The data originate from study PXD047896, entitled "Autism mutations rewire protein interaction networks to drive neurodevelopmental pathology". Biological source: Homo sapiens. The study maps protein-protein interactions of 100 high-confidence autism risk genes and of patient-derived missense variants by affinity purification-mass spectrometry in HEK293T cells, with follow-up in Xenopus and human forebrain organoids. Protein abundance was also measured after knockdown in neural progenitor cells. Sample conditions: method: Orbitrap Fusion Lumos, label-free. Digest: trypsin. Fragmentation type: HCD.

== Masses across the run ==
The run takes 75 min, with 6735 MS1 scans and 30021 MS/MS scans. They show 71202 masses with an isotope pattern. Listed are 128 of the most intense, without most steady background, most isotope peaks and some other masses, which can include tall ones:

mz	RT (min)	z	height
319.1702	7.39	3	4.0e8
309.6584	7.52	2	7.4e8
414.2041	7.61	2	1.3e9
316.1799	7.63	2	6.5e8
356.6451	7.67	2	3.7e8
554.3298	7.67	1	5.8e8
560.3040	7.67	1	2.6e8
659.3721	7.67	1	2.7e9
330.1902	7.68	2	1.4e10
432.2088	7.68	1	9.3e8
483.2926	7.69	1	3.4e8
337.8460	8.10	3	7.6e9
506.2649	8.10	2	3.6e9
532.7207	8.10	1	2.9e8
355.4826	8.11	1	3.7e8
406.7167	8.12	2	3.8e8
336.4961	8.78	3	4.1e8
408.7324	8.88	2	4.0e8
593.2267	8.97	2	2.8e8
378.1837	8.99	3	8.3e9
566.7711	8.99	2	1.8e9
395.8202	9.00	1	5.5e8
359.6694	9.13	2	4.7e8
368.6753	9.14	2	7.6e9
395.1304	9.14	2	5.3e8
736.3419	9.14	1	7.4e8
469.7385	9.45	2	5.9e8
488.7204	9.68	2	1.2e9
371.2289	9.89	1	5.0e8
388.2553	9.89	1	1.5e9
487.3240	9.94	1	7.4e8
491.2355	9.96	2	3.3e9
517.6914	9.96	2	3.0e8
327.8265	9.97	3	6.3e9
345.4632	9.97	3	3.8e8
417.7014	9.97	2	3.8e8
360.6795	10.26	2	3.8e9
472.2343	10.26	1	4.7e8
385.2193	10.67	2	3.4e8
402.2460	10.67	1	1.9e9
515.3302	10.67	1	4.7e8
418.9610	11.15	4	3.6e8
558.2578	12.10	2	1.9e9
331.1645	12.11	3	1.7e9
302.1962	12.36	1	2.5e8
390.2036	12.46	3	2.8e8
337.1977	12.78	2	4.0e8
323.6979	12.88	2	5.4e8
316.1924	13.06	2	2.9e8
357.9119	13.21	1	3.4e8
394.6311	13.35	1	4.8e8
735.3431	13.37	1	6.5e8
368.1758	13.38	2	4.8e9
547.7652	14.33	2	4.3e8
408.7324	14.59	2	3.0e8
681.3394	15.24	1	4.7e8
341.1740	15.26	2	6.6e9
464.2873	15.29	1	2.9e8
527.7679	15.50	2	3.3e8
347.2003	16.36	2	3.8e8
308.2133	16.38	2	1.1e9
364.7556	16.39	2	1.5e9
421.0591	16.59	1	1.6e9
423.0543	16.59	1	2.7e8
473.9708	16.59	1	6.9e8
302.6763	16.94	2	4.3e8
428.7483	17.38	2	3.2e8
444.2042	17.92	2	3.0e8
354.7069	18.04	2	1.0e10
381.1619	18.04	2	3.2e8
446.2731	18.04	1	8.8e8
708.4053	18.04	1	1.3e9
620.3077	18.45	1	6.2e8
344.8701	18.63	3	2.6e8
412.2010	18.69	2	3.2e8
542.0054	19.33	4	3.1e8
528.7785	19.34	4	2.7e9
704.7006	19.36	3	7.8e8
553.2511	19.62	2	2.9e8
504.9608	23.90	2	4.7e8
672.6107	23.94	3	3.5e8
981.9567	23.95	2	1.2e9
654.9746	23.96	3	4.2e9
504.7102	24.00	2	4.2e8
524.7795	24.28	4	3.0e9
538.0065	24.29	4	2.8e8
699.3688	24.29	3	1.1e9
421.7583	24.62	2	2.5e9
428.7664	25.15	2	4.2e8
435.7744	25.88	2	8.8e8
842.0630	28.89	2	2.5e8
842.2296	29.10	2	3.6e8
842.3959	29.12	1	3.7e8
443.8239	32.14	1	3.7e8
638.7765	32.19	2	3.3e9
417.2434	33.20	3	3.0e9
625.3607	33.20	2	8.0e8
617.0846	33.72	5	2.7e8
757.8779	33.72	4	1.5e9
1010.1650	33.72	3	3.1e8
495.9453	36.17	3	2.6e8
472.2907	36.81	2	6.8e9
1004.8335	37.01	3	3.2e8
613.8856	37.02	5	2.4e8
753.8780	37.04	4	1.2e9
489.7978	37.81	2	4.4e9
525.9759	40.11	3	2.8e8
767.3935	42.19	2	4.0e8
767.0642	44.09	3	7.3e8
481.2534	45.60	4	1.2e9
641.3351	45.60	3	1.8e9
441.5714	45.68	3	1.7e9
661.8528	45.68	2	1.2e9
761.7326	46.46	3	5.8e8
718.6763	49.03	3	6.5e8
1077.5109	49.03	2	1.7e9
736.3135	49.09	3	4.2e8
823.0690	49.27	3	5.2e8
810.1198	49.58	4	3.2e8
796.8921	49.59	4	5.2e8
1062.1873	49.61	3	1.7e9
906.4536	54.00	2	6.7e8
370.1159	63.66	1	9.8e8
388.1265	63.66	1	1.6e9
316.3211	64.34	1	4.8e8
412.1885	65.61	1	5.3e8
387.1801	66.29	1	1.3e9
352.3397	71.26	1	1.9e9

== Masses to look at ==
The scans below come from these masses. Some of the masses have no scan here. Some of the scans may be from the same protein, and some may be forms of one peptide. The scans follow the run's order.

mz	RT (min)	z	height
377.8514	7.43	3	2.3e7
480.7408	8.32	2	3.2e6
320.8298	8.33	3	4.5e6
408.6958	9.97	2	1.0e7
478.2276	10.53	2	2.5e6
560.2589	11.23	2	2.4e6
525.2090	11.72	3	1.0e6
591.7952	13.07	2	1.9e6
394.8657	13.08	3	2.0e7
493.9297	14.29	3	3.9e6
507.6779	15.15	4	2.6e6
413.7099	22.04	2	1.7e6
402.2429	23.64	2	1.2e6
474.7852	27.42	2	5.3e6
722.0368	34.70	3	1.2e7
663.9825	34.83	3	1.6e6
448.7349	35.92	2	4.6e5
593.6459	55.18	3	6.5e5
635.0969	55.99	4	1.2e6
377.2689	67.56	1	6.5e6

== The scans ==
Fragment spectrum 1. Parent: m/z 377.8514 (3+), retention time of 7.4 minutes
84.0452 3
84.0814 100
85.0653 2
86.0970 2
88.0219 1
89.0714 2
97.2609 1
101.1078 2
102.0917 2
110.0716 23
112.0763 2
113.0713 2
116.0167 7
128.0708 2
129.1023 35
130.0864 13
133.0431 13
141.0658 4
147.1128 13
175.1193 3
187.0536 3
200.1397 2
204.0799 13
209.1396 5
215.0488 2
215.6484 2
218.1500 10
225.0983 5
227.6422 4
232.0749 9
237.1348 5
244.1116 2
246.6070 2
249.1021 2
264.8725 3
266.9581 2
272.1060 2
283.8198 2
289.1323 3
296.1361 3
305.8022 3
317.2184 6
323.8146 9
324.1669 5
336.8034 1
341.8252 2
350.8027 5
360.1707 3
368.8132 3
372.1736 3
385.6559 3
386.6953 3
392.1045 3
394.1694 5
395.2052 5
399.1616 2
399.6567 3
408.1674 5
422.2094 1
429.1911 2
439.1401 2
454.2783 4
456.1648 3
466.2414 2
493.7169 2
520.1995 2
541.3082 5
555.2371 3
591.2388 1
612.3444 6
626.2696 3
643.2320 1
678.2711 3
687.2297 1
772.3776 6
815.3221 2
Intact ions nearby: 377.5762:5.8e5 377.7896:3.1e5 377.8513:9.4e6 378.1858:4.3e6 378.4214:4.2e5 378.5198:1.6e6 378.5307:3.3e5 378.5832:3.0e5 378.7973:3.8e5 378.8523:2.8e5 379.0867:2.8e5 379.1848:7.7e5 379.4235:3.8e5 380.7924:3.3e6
Assignments:
y1 +K 147.11
y2 +A 218.15
y3 +V 317.22
y4 +H 454.28
y4++ 227.64
y5 +S 541.31
y6 +A 612.34
y7 +C[Carbamidomethyl] 772.38
y7++ 386.70
y8++ +A 422.21
b2 +KC[Carbamidomethyl] 289.13
b3 +A 360.17
b4 +C[Carbamidomethyl] 520.20
b5 +A 591.24
b6 +S 678.27
b7 +H 815.32
b7++ 408.17
y1-H2O 129.10
y1-NH3 130.09
y2-H2O 200.14
y9-NH3++ 493.72
b2-NH3 272.11
b7-H2O++ 399.16
b7-NH3++ 399.66
a1 101.11
parent-NH3+++ 372.17
internal ASH 296.14
internal SHV 324.17
internal C[Carbamidomethyl]AC[Carbamidomethyl] 392.10
internal ASHV 395.21
internal C[Carbamidomethyl]ASH 456.16
immonium K-NH3 84.08
immonium H 110.07
immonium C(cam) 133.04
Interpretation: KC[Carbamidomethyl]AC[Carbamidomethyl]ASHVAK (0.99)

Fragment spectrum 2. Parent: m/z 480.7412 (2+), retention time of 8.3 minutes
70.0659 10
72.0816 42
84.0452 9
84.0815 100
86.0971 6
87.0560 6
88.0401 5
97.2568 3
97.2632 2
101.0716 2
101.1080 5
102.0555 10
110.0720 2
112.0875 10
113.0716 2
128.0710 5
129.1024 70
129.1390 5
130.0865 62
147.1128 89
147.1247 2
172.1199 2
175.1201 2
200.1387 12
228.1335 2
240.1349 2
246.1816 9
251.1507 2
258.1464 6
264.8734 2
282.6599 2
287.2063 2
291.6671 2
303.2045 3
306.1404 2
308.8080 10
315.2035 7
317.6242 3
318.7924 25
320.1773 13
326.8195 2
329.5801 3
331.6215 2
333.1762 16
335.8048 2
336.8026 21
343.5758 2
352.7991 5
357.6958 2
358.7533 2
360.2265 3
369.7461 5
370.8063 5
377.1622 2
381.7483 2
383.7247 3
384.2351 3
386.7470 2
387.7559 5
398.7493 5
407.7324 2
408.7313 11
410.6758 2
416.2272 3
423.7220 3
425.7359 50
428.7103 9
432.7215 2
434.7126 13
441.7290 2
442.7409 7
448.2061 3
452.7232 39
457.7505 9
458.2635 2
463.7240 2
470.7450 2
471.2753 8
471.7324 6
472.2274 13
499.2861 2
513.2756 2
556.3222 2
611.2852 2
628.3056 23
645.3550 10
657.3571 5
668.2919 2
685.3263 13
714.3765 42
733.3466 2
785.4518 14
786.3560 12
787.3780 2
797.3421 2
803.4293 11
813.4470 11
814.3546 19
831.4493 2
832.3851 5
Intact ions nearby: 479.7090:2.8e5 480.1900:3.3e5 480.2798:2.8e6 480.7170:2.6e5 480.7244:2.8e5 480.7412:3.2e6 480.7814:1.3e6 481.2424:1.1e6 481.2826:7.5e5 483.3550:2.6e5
Assignments:
y1 +K 147.11
y3 +GE 333.18
y4 +D 448.21
y6 +RE 733.35
y7++ +L 423.72
b2 +NL 228.13
b3 +R 384.24
b4 +E 513.28
b5 +D 628.31
b6 +G 685.33
y1-H2O 129.10
y1-NH3 130.09
y2-H2O 258.15
b5-NH3 611.29
b5-NH3++ 306.14
b6-NH3 668.29
b7-NH3 797.34
a1 87.06
a2 200.14
parent-H2O++ 471.73
parent-NH3++ 472.23
immonium E-H2O 84.05
immonium K-NH3 84.08
immonium L/I 86.10
immonium D 88.04
immonium K 101.11
immonium E 102.06
immonium R-NH3 112.09
Interpretation: NLREDGEK (0.99)

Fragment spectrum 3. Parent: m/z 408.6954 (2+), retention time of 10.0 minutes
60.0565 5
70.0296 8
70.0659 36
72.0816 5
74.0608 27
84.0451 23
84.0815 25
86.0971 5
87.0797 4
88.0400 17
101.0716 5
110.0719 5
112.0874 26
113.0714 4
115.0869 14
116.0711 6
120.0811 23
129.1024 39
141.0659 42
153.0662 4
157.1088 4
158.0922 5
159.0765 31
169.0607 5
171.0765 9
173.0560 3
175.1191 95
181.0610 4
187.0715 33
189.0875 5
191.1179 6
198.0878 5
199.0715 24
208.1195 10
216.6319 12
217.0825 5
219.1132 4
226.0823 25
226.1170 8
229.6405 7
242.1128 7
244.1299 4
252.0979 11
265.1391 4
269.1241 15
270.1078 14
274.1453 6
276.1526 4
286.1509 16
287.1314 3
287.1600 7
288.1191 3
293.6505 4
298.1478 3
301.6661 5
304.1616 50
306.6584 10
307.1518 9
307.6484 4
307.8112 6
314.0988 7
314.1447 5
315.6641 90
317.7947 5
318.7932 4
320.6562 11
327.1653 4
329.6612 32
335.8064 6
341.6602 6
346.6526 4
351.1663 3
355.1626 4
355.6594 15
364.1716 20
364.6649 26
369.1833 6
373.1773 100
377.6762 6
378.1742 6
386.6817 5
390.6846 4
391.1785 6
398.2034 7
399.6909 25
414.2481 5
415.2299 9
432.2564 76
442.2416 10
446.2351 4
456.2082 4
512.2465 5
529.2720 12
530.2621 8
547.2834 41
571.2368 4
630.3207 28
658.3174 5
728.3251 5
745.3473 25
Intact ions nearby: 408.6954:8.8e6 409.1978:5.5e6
Assignments:
y1 +R 175.12
y2 +E 304.16
y3 +K 432.26
y4 +D 547.28
y4++ 274.15
b2 +DG 173.06
b3 +P 270.11
y1-H2O 157.11
y1-NH3 158.09
y2-H2O 286.15
y2-NH3 287.13
y3-H2O 414.25
y3-NH3 415.23
y4-H2O 529.27
y4-NH3 530.26
y4-H2O++ 265.14
b3-H2O 252.10
a1 88.04
a3 242.11
parent-H2O++ 399.69
internal GPDK 398.20
immonium P 70.07
immonium E-H2O 84.05
immonium K-NH3 84.08
immonium R-NH3 112.09
Interpretation: DGPDKER (0.98)

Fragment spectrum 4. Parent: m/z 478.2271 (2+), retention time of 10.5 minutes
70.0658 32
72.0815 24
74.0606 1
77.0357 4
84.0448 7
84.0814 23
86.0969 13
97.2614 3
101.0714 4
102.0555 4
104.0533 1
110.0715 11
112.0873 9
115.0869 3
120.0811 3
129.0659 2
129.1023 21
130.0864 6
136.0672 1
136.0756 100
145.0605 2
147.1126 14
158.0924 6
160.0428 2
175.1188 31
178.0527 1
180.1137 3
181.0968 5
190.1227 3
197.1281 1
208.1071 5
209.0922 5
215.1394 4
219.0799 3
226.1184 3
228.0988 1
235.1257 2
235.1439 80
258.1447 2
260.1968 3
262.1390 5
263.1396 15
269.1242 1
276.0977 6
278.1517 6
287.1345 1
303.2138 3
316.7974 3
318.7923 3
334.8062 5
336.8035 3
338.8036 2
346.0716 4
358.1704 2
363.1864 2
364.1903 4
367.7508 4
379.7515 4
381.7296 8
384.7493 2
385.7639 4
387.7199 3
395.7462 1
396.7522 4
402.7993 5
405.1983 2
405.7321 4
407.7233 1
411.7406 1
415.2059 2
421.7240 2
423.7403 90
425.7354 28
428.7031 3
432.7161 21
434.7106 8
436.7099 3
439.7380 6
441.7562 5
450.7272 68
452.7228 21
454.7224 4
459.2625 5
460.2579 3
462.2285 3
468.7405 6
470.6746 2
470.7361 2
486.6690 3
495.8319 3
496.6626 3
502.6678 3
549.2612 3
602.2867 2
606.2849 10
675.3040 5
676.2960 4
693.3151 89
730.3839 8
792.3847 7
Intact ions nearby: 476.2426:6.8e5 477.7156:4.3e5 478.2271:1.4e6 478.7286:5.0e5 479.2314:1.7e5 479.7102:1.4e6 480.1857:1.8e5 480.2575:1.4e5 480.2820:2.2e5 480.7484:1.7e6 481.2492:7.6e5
Assignments:
y1 +R 175.12
y4 +SAE 462.23
y5 +S 549.26
y6 +G 606.28
y7 +S 693.32
y8 +V 792.38
b2 +YV 263.14
y1-NH3 158.09
y2-NH3 287.13
y3-NH3 358.17
y7-H2O 675.30
y7-NH3 676.30
a2 235.14
immonium V 72.08
immonium E-H2O 84.04
immonium E 102.06
immonium R-NH3 112.09
immonium Y 136.08
Interpretation: YVSGSSAER (0.99)

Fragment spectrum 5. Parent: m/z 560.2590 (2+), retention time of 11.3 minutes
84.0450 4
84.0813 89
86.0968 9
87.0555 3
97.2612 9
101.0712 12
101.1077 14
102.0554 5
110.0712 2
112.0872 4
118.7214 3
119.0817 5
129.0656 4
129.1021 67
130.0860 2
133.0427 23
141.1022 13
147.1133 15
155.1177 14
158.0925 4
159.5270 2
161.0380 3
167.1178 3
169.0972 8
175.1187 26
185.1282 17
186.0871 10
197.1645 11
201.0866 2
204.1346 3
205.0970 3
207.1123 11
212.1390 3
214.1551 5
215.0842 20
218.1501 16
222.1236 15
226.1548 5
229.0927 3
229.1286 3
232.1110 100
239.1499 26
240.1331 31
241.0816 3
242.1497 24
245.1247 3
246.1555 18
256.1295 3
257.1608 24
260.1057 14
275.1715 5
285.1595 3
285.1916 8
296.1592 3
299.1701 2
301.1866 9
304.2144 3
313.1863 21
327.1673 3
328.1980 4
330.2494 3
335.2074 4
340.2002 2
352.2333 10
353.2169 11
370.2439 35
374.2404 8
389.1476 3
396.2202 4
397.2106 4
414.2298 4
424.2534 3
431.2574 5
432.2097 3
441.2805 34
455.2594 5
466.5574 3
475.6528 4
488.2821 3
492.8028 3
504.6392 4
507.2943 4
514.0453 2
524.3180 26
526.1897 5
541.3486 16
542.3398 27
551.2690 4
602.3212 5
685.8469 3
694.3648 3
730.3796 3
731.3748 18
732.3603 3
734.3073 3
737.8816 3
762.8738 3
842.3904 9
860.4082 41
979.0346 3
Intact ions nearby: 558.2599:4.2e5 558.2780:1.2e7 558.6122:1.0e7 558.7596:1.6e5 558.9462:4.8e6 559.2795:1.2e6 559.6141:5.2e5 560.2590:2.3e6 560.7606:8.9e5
Assignments:
y1 +K 147.11
y2 +A 218.15
y4 +GV 374.24
y5 +N 488.28
y6 +N 602.32
y7 +E 731.37
y8 +E 860.41
b2 +C[Carbamidomethyl]V 260.11
b3 +E 389.15
y1-H2O 129.10
y1-NH3 130.09
y8-H2O 842.39
a1 133.04
a2 232.11
immonium E-H2O 84.05
immonium K-NH3 84.08
immonium N 87.06
immonium K 101.11
immonium E 102.06
Interpretation: C[Carbamidomethyl]VEENNGVAK (0.99)

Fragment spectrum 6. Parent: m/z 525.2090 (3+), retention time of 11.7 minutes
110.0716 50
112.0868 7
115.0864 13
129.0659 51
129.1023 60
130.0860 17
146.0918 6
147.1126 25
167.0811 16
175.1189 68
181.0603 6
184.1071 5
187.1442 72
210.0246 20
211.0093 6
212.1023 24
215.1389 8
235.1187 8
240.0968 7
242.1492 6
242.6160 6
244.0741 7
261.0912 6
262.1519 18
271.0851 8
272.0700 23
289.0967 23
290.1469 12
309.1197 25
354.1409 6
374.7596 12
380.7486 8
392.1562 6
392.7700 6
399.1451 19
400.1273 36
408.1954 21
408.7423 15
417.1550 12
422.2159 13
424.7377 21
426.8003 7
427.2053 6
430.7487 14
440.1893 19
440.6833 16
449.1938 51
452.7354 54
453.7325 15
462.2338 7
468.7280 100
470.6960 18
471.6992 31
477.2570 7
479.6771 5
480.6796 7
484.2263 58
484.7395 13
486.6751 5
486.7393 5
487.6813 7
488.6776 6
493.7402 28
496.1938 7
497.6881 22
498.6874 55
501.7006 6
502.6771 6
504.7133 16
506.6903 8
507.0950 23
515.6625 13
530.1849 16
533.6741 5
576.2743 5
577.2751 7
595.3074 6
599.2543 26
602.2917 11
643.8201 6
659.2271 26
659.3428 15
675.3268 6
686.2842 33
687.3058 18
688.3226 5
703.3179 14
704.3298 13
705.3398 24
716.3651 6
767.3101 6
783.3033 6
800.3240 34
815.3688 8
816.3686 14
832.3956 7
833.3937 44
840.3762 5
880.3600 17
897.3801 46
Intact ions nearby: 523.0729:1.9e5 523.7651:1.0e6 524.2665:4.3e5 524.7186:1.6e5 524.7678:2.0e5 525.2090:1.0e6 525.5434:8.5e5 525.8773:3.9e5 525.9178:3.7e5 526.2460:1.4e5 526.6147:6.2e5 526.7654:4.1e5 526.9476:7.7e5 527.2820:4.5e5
Assignments:
y1 +R 175.12
y2 +D 290.15
y3 +H 427.21
y4 +G 484.23
y4++ 242.62
y5 +D 599.25
y6 +S 686.28
y7 +N 800.32
y8 +P 897.38
y8++ 449.19
b2 +QC[Carbamidomethyl] 289.10
b3 +Q 417.16
y7-NH3 783.30
y7-NH3++ 392.16
y8-NH3 880.36
y8-H2O++ 440.19
y8-NH3++ 440.68
y9-H2O++ 504.71
b2-H2O 271.09
b2-NH3 272.07
b3-H2O 399.15
b3-NH3 400.13
b4-H2O 530.18
b5-H2O 659.23
immonium H 110.07
immonium R-NH3 112.09
Interpretation: QC[Carbamidomethyl]QMEPNSDGHDR (0.99)
Probably co-isolated: TLQQNAESR, 2+, precursor 523.76. Ions: b2 215.14, y2 262.15, y4 462.23, y5 576.27, y6 704.33, y7 832.40

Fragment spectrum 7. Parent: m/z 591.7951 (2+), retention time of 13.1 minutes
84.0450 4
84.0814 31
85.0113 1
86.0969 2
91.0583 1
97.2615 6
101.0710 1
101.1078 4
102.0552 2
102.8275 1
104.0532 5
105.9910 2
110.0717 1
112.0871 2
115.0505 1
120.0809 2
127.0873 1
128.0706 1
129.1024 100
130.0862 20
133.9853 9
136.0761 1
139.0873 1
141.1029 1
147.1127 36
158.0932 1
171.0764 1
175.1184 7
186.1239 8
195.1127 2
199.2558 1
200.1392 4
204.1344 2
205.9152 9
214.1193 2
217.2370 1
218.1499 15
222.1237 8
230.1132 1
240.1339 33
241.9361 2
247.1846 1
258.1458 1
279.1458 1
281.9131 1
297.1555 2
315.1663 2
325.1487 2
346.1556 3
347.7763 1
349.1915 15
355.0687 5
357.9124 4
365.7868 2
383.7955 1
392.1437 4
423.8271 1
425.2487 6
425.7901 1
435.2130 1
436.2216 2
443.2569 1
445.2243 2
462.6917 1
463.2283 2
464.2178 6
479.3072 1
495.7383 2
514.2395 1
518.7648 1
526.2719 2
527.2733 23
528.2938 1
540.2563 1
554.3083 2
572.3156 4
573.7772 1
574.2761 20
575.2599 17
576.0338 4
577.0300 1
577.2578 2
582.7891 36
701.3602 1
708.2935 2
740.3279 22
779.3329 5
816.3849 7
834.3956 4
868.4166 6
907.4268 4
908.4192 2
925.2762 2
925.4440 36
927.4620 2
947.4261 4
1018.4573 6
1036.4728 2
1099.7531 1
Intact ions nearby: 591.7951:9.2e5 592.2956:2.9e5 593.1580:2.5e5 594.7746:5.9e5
Assignments:
y1 +K 147.11
y2 +A 218.15
y3 +M 349.19
y4 +D 464.22
y6 +FE 740.33
y7 +K 868.42
y8 +G 925.44
y8++ 463.23
y9++ +K 527.27
b2 +EK 258.15
b3 +G 315.17
b4 +K 443.26
b7 +FED 834.40
b9 +MA 1036.47
y1-H2O 129.10
y1-NH3 130.09
y2-H2O 200.14
y8-H2O 907.43
y8-NH3 908.42
y9-NH3++ 518.76
b2-H2O 240.13
b3-H2O 297.16
b4-H2O 425.25
b5-H2O 572.32
b6-H2O 701.36
b7-H2O 816.38
b8-H2O 947.43
b9-H2O 1018.46
a1 102.06
parent-H2O++ 582.79
internal KG 186.12
internal FED 392.14
immonium E-H2O 84.05
immonium K-NH3 84.08
immonium K 101.11
immonium M 104.05
immonium F 120.08
Interpretation: EKGKFEDMAK (0.99)

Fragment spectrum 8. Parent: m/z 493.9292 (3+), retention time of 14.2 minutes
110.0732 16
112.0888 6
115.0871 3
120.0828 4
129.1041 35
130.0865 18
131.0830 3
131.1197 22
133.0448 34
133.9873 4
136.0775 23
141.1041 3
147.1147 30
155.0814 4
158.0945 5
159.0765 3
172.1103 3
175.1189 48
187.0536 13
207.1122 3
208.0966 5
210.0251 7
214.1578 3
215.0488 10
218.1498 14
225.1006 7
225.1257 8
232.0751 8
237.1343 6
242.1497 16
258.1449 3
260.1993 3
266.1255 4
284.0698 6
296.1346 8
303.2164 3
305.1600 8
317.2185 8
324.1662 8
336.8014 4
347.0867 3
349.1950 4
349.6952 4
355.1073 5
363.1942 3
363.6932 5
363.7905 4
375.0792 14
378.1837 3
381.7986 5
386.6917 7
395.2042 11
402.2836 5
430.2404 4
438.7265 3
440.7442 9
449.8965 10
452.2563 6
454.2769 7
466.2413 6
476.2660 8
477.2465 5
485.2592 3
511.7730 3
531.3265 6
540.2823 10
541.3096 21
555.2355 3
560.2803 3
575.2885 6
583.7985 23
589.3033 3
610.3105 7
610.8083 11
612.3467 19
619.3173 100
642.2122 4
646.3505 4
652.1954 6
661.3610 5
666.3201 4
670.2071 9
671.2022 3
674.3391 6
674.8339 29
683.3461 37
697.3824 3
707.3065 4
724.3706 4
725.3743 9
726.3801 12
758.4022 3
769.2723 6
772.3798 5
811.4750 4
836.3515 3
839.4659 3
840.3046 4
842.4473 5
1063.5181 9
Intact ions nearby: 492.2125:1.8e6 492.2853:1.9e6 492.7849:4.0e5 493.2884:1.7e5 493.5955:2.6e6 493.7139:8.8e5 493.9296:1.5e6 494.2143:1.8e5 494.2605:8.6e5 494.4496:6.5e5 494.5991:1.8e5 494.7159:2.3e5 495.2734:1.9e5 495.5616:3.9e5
Assignments: -
Interpretation: unassigned

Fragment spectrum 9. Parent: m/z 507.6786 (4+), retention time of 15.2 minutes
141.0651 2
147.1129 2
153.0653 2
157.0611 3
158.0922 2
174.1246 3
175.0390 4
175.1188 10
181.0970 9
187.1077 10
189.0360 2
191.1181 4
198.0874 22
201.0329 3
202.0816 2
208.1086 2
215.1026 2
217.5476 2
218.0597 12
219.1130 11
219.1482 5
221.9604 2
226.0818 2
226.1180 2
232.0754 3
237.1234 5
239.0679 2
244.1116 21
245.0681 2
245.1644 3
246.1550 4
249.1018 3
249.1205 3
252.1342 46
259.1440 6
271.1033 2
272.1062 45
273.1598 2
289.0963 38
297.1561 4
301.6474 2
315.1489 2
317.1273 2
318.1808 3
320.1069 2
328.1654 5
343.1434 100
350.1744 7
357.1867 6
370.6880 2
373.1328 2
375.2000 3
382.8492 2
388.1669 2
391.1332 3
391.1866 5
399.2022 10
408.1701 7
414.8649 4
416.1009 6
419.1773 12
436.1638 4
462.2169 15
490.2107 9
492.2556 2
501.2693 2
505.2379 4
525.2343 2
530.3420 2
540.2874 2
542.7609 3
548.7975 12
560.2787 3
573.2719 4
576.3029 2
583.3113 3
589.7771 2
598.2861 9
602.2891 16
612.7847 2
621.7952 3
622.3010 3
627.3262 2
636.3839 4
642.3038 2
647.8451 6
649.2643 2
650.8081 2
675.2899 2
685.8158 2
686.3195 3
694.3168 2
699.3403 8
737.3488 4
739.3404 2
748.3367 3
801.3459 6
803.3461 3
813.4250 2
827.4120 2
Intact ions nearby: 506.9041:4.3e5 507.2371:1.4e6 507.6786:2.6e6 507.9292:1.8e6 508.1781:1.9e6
Assignments: -
Interpretation: no confident match

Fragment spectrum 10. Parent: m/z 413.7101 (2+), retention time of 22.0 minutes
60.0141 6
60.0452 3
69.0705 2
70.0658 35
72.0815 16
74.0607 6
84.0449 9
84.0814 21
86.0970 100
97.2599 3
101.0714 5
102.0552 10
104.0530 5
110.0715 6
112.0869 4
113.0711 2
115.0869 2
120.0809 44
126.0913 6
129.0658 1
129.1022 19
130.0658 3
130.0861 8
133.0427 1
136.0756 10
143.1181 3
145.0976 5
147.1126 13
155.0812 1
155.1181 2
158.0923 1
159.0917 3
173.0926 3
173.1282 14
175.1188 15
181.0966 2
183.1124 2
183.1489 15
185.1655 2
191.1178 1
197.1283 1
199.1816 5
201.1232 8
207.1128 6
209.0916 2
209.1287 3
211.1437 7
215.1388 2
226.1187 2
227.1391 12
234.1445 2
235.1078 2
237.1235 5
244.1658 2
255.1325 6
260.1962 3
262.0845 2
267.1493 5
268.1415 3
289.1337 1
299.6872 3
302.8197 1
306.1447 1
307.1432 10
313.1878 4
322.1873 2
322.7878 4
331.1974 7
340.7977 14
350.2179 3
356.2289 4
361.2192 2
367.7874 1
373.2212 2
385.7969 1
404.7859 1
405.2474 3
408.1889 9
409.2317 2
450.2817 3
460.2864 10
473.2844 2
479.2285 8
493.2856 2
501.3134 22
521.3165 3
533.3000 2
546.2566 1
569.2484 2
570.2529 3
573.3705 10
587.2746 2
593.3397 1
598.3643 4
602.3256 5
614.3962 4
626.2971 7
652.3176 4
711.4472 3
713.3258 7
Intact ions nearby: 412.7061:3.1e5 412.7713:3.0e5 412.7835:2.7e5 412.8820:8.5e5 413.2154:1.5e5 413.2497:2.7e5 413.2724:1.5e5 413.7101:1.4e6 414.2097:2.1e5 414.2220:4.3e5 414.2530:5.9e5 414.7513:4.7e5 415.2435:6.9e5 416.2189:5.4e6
Assignments:
y1 +K 147.11
y2 +C[Carbamidomethyl] 307.14
y3 +T 408.19
y4 +A 479.23
y5 +F 626.30
y6 +S 713.33
b2 +LS 201.12
y1-H2O 129.10
y1-NH3 130.09
y2-H2O 289.13
b2-H2O 183.11
a2 173.13
internal SFA 306.14
immonium S 60.05
immonium T 74.06
immonium K-NH3 84.08
immonium L/I 86.10
immonium F 120.08
immonium C(cam) 133.04
Interpretation: LSFATC[Carbamidomethyl]K (0.99)

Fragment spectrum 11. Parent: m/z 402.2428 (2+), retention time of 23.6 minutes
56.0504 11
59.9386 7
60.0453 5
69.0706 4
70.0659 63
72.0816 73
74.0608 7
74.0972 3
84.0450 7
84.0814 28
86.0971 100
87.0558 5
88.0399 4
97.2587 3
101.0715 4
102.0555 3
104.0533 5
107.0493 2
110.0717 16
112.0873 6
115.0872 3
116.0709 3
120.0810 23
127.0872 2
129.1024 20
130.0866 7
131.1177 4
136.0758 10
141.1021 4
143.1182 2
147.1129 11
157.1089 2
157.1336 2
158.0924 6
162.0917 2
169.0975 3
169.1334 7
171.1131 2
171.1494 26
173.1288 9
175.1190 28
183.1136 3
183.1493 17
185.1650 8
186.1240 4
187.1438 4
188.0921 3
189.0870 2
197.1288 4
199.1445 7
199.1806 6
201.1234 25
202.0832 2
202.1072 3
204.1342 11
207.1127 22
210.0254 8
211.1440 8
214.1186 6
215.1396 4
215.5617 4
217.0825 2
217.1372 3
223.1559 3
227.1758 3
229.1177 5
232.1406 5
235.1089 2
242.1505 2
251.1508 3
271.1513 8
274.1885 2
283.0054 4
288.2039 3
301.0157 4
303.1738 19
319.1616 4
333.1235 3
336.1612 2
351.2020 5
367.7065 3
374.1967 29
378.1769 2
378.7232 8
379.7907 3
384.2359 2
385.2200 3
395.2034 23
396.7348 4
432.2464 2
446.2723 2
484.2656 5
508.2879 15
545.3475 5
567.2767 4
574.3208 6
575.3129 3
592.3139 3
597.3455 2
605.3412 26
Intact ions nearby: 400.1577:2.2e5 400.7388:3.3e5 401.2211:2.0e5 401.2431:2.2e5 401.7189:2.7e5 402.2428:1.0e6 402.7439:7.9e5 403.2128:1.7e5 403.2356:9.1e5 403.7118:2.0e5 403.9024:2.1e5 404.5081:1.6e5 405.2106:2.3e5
Assignments:
y1 +R 175.12
y2 +G 232.14
y3 +Y 395.20
y4 +L 508.29
y5 +P 605.34
y5++ 303.17
b2 +VV 199.14
y1-H2O 157.11
y1-NH3 158.09
y3-NH3 378.18
a2 171.15
internal VP-CO 169.13
internal PL-CO 183.15
internal VP 197.13
internal PL 211.14
immonium P 70.07
immonium V 72.08
immonium L/I 86.10
immonium R-NH3 112.09
immonium Y 136.08
Interpretation: VVPLYGR (0.95)

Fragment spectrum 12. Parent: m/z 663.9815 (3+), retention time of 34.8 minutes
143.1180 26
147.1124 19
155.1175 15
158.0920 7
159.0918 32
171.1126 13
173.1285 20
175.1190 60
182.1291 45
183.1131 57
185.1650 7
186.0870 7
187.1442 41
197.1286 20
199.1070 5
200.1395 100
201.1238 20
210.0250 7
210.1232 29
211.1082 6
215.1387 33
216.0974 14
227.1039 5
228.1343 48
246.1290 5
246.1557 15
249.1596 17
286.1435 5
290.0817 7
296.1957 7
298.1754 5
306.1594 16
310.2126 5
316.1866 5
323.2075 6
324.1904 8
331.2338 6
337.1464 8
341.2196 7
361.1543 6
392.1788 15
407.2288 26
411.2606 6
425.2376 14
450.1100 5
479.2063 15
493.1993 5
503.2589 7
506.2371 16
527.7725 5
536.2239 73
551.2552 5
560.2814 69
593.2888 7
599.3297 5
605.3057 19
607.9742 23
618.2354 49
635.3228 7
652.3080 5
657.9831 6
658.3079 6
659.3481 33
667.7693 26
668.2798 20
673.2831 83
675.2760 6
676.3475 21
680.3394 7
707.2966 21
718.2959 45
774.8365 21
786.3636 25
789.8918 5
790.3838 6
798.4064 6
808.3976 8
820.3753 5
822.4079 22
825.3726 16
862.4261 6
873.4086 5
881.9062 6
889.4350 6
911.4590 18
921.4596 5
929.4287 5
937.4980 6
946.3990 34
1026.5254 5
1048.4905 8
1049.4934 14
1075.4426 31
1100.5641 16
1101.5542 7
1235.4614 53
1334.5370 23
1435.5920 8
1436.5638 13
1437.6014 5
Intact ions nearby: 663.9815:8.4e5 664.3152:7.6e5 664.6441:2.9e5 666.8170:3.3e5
Assignments:
y1 +R 175.12
y3 +GC[Carbamidomethyl] 392.18
y4 +S 479.21
y5 +G 536.22
y6 +H 673.28
y6++ 337.15
y7 +L 786.36
y8 +C[Carbamidomethyl] 946.40
y9 +E 1075.44
y10 +C[Carbamidomethyl] 1235.46
y10++ 618.24
y11 +V 1334.54
y11++ 667.77
y12 +T 1435.59
y12++ 718.30
y13++ +L 774.84
y14++ +T 825.37
y15++ +L 881.91
b2 +QV 228.13
b3 +L 341.22
y1-NH3 158.09
y15-NH3++ 873.41
b2-H2O 210.12
b2-NH3 211.11
b3-H2O 323.21
b3-NH3 324.19
b4-NH3 425.24
b9-H2O 1026.53
a2 200.14
parent-H2O+++ 657.98
parent-NH3+++ 658.31
internal TV-CO 173.13
internal TV-H2O 183.11
internal LT-CO 187.14
internal LT-H2O 197.13
internal TV 201.12
internal LT 215.14
internal C[Carbamidomethyl]E 290.08
internal TLT-H2O 298.18
internal TLT 316.19
internal TVC[Carbamidomethyl] 361.15
internal C[Carbamidomethyl]EC[Carbamidomethyl] 450.11
Interpretation: QVLTLTVC[Carbamidomethyl]EC[Carbamidomethyl]LHGSGC[Carbamidomethyl]R (0.99)

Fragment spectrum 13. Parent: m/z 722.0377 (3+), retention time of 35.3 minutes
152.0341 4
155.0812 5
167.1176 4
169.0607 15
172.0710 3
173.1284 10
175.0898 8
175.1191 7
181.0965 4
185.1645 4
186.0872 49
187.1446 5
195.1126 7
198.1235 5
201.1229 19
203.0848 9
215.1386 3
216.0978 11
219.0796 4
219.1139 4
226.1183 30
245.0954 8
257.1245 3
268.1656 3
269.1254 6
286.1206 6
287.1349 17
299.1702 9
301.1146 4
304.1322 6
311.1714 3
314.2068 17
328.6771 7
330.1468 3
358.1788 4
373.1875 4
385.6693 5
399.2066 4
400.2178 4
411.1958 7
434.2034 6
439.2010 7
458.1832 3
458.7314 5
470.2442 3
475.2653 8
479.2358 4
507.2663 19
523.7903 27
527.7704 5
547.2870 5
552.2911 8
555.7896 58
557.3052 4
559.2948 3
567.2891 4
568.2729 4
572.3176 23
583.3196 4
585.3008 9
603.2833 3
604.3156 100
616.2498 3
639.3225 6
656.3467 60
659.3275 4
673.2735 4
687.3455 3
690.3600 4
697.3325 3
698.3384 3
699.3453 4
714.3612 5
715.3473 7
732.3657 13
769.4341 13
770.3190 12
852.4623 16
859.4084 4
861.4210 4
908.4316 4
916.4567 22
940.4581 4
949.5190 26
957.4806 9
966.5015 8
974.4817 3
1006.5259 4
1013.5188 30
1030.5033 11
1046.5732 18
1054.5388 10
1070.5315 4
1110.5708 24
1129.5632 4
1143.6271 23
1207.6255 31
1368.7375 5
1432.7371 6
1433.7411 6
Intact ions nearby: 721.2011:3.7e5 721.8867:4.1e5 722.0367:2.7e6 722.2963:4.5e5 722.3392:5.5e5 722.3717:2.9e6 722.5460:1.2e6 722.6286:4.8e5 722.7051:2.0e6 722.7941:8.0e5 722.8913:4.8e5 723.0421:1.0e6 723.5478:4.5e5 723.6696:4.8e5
Assignments: -
Interpretation: no confident match

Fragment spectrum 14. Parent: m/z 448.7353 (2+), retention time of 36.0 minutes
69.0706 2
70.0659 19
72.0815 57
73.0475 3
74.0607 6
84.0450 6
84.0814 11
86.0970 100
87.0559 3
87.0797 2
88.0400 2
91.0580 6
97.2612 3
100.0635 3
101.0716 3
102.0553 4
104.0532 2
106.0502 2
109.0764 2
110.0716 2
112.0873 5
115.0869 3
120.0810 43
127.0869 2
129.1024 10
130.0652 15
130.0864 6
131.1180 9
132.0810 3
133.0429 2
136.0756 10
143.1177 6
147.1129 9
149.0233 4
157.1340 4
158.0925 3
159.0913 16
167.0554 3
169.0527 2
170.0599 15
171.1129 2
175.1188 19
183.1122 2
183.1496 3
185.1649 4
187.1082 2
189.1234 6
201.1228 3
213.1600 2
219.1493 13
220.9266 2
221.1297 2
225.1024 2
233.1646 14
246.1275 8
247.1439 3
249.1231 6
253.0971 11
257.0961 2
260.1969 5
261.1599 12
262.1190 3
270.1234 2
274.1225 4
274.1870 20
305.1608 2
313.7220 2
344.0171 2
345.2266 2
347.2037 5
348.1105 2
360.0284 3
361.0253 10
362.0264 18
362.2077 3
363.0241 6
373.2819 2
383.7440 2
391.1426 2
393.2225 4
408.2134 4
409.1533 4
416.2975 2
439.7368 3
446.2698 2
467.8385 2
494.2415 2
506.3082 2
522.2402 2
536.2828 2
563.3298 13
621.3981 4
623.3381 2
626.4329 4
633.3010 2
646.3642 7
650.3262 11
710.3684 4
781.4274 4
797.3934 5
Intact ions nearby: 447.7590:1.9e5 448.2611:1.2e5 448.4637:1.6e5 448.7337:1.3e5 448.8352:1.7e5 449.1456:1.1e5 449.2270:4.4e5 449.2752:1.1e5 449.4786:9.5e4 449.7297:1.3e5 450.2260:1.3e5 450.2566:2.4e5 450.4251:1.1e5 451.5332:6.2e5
Assignments:
y1 +R 175.12
y2 +V 274.19
y4 +FD 536.28
y5 +N 650.33
y6 +F 797.39
b2 +VF 247.14
y1-NH3 158.09
y5-NH3 633.30
a2 219.15
immonium V 72.08
immonium N 87.06
immonium D 88.04
immonium R-NH3 112.09
immonium F 120.08
Interpretation: VFNFDVR (0.95)
Probably co-isolated: LC[Carbamidomethyl]TFILK, 2+, precursor 447.76. Ions: y1 147.11, y2 260.20, b2 274.12, y3 373.28, b4 522.24, y5 621.40, y6 781.43

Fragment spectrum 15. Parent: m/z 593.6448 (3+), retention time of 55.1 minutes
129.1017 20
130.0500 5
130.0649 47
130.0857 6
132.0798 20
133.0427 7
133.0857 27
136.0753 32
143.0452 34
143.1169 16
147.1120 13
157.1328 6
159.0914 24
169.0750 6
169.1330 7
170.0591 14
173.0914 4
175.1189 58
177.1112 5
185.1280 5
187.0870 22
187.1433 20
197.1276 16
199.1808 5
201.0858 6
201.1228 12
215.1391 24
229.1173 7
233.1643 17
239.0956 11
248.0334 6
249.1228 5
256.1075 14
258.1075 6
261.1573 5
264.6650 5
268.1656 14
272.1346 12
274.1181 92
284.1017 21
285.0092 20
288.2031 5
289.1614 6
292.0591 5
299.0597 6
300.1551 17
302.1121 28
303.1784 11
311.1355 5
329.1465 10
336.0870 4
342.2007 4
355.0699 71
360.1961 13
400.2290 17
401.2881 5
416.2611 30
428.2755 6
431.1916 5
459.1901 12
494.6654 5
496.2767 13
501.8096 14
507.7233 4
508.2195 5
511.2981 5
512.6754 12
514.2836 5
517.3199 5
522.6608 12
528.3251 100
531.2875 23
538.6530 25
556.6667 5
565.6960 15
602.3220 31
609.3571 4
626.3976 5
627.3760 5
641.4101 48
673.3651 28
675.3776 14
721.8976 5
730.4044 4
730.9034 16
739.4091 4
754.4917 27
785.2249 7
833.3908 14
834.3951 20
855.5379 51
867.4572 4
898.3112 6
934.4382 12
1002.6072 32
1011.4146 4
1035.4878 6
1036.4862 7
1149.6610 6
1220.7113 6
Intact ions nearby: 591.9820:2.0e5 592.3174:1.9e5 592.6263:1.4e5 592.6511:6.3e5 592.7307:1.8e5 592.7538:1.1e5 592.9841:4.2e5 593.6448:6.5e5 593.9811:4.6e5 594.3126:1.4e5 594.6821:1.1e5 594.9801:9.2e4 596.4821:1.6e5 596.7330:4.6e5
Assignments:
y1 +K 147.11
y4 +PQR 528.33
y4++ 264.67
y5 +L 641.41
y6 +I 754.49
y7 +T 855.54
y7++ 428.28
y8 +F 1002.61
y8++ 501.81
y9 +F 1149.66
y10 +A 1220.71
y11++ +E 675.38
y12++ +Q 739.41
b2 +DW 302.11
y1-H2O 129.10
y1-NH3 130.09
y4-NH3 511.30
y12-H2O++ 730.40
y12-NH3++ 730.90
b2-H2O 284.10
a2 274.12
internal QEA-H2O 311.14
internal QEA 329.15
immonium W 159.09
Interpretation: DWQEAFFTILPQRK (0.99)

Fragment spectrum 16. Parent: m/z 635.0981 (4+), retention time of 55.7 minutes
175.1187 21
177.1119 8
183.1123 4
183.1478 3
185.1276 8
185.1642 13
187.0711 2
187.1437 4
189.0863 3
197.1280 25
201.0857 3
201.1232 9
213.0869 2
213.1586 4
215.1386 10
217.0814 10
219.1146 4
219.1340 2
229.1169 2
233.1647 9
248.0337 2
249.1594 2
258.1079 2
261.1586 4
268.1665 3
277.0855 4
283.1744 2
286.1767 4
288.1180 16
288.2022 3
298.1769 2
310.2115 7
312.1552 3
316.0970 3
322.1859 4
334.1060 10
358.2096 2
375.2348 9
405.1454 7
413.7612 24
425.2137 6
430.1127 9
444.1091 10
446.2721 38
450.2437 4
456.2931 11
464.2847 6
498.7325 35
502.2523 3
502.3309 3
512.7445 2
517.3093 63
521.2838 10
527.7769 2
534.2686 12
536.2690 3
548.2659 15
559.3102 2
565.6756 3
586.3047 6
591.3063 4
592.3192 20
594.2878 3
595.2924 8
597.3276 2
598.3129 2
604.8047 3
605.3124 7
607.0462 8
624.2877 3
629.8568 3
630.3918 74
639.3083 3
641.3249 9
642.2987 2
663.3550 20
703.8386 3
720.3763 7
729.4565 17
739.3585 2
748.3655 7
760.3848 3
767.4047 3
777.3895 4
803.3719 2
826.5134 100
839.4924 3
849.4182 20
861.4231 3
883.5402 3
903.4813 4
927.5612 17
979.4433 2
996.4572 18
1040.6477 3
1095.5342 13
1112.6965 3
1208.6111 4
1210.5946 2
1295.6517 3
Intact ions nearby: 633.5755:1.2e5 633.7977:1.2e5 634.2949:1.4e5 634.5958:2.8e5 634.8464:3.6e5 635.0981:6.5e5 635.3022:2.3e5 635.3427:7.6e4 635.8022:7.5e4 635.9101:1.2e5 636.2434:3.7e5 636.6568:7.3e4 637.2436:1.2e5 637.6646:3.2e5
Assignments: -
Interpretation: none found

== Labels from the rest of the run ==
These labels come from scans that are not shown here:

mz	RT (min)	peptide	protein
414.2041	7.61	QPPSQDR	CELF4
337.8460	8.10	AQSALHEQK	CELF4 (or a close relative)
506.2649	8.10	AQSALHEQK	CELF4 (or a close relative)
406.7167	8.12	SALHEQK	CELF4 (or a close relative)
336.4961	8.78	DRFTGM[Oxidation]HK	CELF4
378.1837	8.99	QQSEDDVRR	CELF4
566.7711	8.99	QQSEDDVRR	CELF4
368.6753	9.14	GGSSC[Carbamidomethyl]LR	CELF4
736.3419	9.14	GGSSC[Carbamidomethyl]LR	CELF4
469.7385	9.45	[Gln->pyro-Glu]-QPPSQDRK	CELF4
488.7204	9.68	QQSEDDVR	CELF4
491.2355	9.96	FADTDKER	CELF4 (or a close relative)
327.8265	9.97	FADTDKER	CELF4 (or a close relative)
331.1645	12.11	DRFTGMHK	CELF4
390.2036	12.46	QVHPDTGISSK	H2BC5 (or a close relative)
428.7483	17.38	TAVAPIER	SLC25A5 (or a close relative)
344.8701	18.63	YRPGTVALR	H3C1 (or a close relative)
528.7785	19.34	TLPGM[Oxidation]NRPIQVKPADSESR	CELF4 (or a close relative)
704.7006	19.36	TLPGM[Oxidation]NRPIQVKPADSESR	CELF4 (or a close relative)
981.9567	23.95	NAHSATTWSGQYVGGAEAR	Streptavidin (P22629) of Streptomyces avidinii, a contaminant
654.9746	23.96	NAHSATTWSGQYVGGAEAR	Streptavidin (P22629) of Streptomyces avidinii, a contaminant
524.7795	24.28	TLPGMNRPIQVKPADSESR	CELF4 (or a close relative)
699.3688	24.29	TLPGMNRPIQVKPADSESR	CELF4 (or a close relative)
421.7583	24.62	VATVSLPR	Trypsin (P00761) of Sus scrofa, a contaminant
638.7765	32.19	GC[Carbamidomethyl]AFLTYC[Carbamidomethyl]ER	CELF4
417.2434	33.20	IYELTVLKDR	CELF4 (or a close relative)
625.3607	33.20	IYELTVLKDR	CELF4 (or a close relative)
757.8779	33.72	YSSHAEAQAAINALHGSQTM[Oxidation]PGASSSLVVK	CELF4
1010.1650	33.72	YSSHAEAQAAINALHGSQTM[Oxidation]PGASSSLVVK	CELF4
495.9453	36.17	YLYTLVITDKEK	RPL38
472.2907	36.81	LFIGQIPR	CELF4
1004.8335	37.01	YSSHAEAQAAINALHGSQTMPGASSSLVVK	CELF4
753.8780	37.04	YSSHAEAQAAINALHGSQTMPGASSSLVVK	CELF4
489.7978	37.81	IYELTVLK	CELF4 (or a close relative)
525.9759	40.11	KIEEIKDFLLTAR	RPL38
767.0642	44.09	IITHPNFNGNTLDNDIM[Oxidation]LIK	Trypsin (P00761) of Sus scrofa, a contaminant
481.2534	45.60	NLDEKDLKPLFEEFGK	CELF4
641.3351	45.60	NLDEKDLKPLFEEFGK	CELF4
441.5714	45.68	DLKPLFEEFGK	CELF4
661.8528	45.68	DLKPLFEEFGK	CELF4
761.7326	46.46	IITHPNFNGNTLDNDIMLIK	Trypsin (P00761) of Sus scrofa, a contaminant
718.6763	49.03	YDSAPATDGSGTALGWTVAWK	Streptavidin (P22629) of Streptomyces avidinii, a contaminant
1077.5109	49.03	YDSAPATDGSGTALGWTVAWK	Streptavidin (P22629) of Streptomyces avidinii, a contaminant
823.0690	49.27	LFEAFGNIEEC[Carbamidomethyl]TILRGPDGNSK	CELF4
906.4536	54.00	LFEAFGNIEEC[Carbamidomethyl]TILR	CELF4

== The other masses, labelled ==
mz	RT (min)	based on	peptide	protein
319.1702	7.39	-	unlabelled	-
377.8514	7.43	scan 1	KC[Carbamidomethyl]AC[Carbamidomethyl]ASHVAK	DBN1
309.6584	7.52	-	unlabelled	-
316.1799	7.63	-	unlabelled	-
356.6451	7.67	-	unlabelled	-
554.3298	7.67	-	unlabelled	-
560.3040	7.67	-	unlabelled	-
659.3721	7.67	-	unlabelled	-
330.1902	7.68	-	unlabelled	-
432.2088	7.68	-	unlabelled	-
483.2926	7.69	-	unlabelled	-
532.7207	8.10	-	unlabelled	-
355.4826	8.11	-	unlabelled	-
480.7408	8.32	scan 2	NLREDGEK	GNAI3 (or a close relative)
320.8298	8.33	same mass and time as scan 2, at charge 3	NLREDGEK	GNAI3 (or a close relative)
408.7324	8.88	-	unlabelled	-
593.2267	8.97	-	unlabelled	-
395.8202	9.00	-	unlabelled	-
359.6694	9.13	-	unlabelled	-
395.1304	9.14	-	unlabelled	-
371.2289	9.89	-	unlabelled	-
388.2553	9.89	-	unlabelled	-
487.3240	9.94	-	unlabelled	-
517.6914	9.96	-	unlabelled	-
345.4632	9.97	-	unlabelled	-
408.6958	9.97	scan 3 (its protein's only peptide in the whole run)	DGPDKER	ANKRD11 (rests on one peptide)
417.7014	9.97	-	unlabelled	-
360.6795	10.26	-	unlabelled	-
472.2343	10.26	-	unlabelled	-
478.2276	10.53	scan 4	YVSGSSAER	RHBDD2
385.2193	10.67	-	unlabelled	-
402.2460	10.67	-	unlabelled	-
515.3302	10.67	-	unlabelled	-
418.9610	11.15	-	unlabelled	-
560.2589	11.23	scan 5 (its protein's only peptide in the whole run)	C[Carbamidomethyl]VEENNGVAK	SLC1A5 (rests on one peptide)
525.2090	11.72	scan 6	QC[Carbamidomethyl]QMEPNSDGHDR	TRMT10A
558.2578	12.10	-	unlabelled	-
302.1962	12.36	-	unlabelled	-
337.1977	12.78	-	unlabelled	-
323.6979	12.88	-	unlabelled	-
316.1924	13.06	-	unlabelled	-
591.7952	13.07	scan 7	EKGKFEDMAK	HMGB1 (or a close relative)
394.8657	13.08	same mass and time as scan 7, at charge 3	EKGKFEDMAK	HMGB1 (or a close relative)
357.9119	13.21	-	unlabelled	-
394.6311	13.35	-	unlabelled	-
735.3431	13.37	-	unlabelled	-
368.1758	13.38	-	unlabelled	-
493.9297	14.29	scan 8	unlabelled	-
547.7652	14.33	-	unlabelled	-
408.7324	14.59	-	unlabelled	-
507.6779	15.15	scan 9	unlabelled	-
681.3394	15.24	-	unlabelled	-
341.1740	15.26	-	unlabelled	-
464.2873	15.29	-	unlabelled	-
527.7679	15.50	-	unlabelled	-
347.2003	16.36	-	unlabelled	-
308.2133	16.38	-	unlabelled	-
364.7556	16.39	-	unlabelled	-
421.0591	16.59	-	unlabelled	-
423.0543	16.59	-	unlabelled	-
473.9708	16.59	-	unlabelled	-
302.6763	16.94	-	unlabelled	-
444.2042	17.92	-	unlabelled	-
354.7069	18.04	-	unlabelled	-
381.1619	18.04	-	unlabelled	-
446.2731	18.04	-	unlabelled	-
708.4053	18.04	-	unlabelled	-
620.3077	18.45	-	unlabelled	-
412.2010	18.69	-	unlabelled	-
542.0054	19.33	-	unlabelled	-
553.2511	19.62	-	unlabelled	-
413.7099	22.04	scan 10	LSFATC[Carbamidomethyl]K	MIS18A
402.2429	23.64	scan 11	VVPLYGR	RNF5
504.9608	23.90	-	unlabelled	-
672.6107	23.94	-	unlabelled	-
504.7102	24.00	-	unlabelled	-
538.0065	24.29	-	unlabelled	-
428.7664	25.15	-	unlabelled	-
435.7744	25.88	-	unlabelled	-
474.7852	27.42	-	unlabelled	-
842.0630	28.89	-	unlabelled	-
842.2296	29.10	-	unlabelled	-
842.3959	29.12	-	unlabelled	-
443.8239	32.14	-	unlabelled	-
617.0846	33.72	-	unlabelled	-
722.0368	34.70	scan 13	unlabelled	-
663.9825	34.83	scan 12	QVLTLTVC[Carbamidomethyl]EC[Carbamidomethyl]LHGSGC[Carbamidomethyl]R	DSG2
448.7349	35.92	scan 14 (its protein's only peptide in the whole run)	VFNFDVR	FAR2 (rests on one peptide)
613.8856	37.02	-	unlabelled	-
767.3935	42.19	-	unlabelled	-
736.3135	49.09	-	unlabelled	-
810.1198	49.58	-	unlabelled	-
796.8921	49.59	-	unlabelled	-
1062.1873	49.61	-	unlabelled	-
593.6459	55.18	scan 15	DWQEAFFTILPQRK	TRMT10A
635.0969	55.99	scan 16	unlabelled	-
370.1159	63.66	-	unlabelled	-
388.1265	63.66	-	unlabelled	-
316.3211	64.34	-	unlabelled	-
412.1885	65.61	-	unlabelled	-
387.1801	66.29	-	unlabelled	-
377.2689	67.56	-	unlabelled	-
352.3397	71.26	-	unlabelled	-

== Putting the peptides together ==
- Scans 6 and 15: 2 peptides of tRNA methyltransferase 10 homolog A (TRMT10A, Q8TBZ6). These scans cover residues 77-89 and 263-276 of its 339 residues.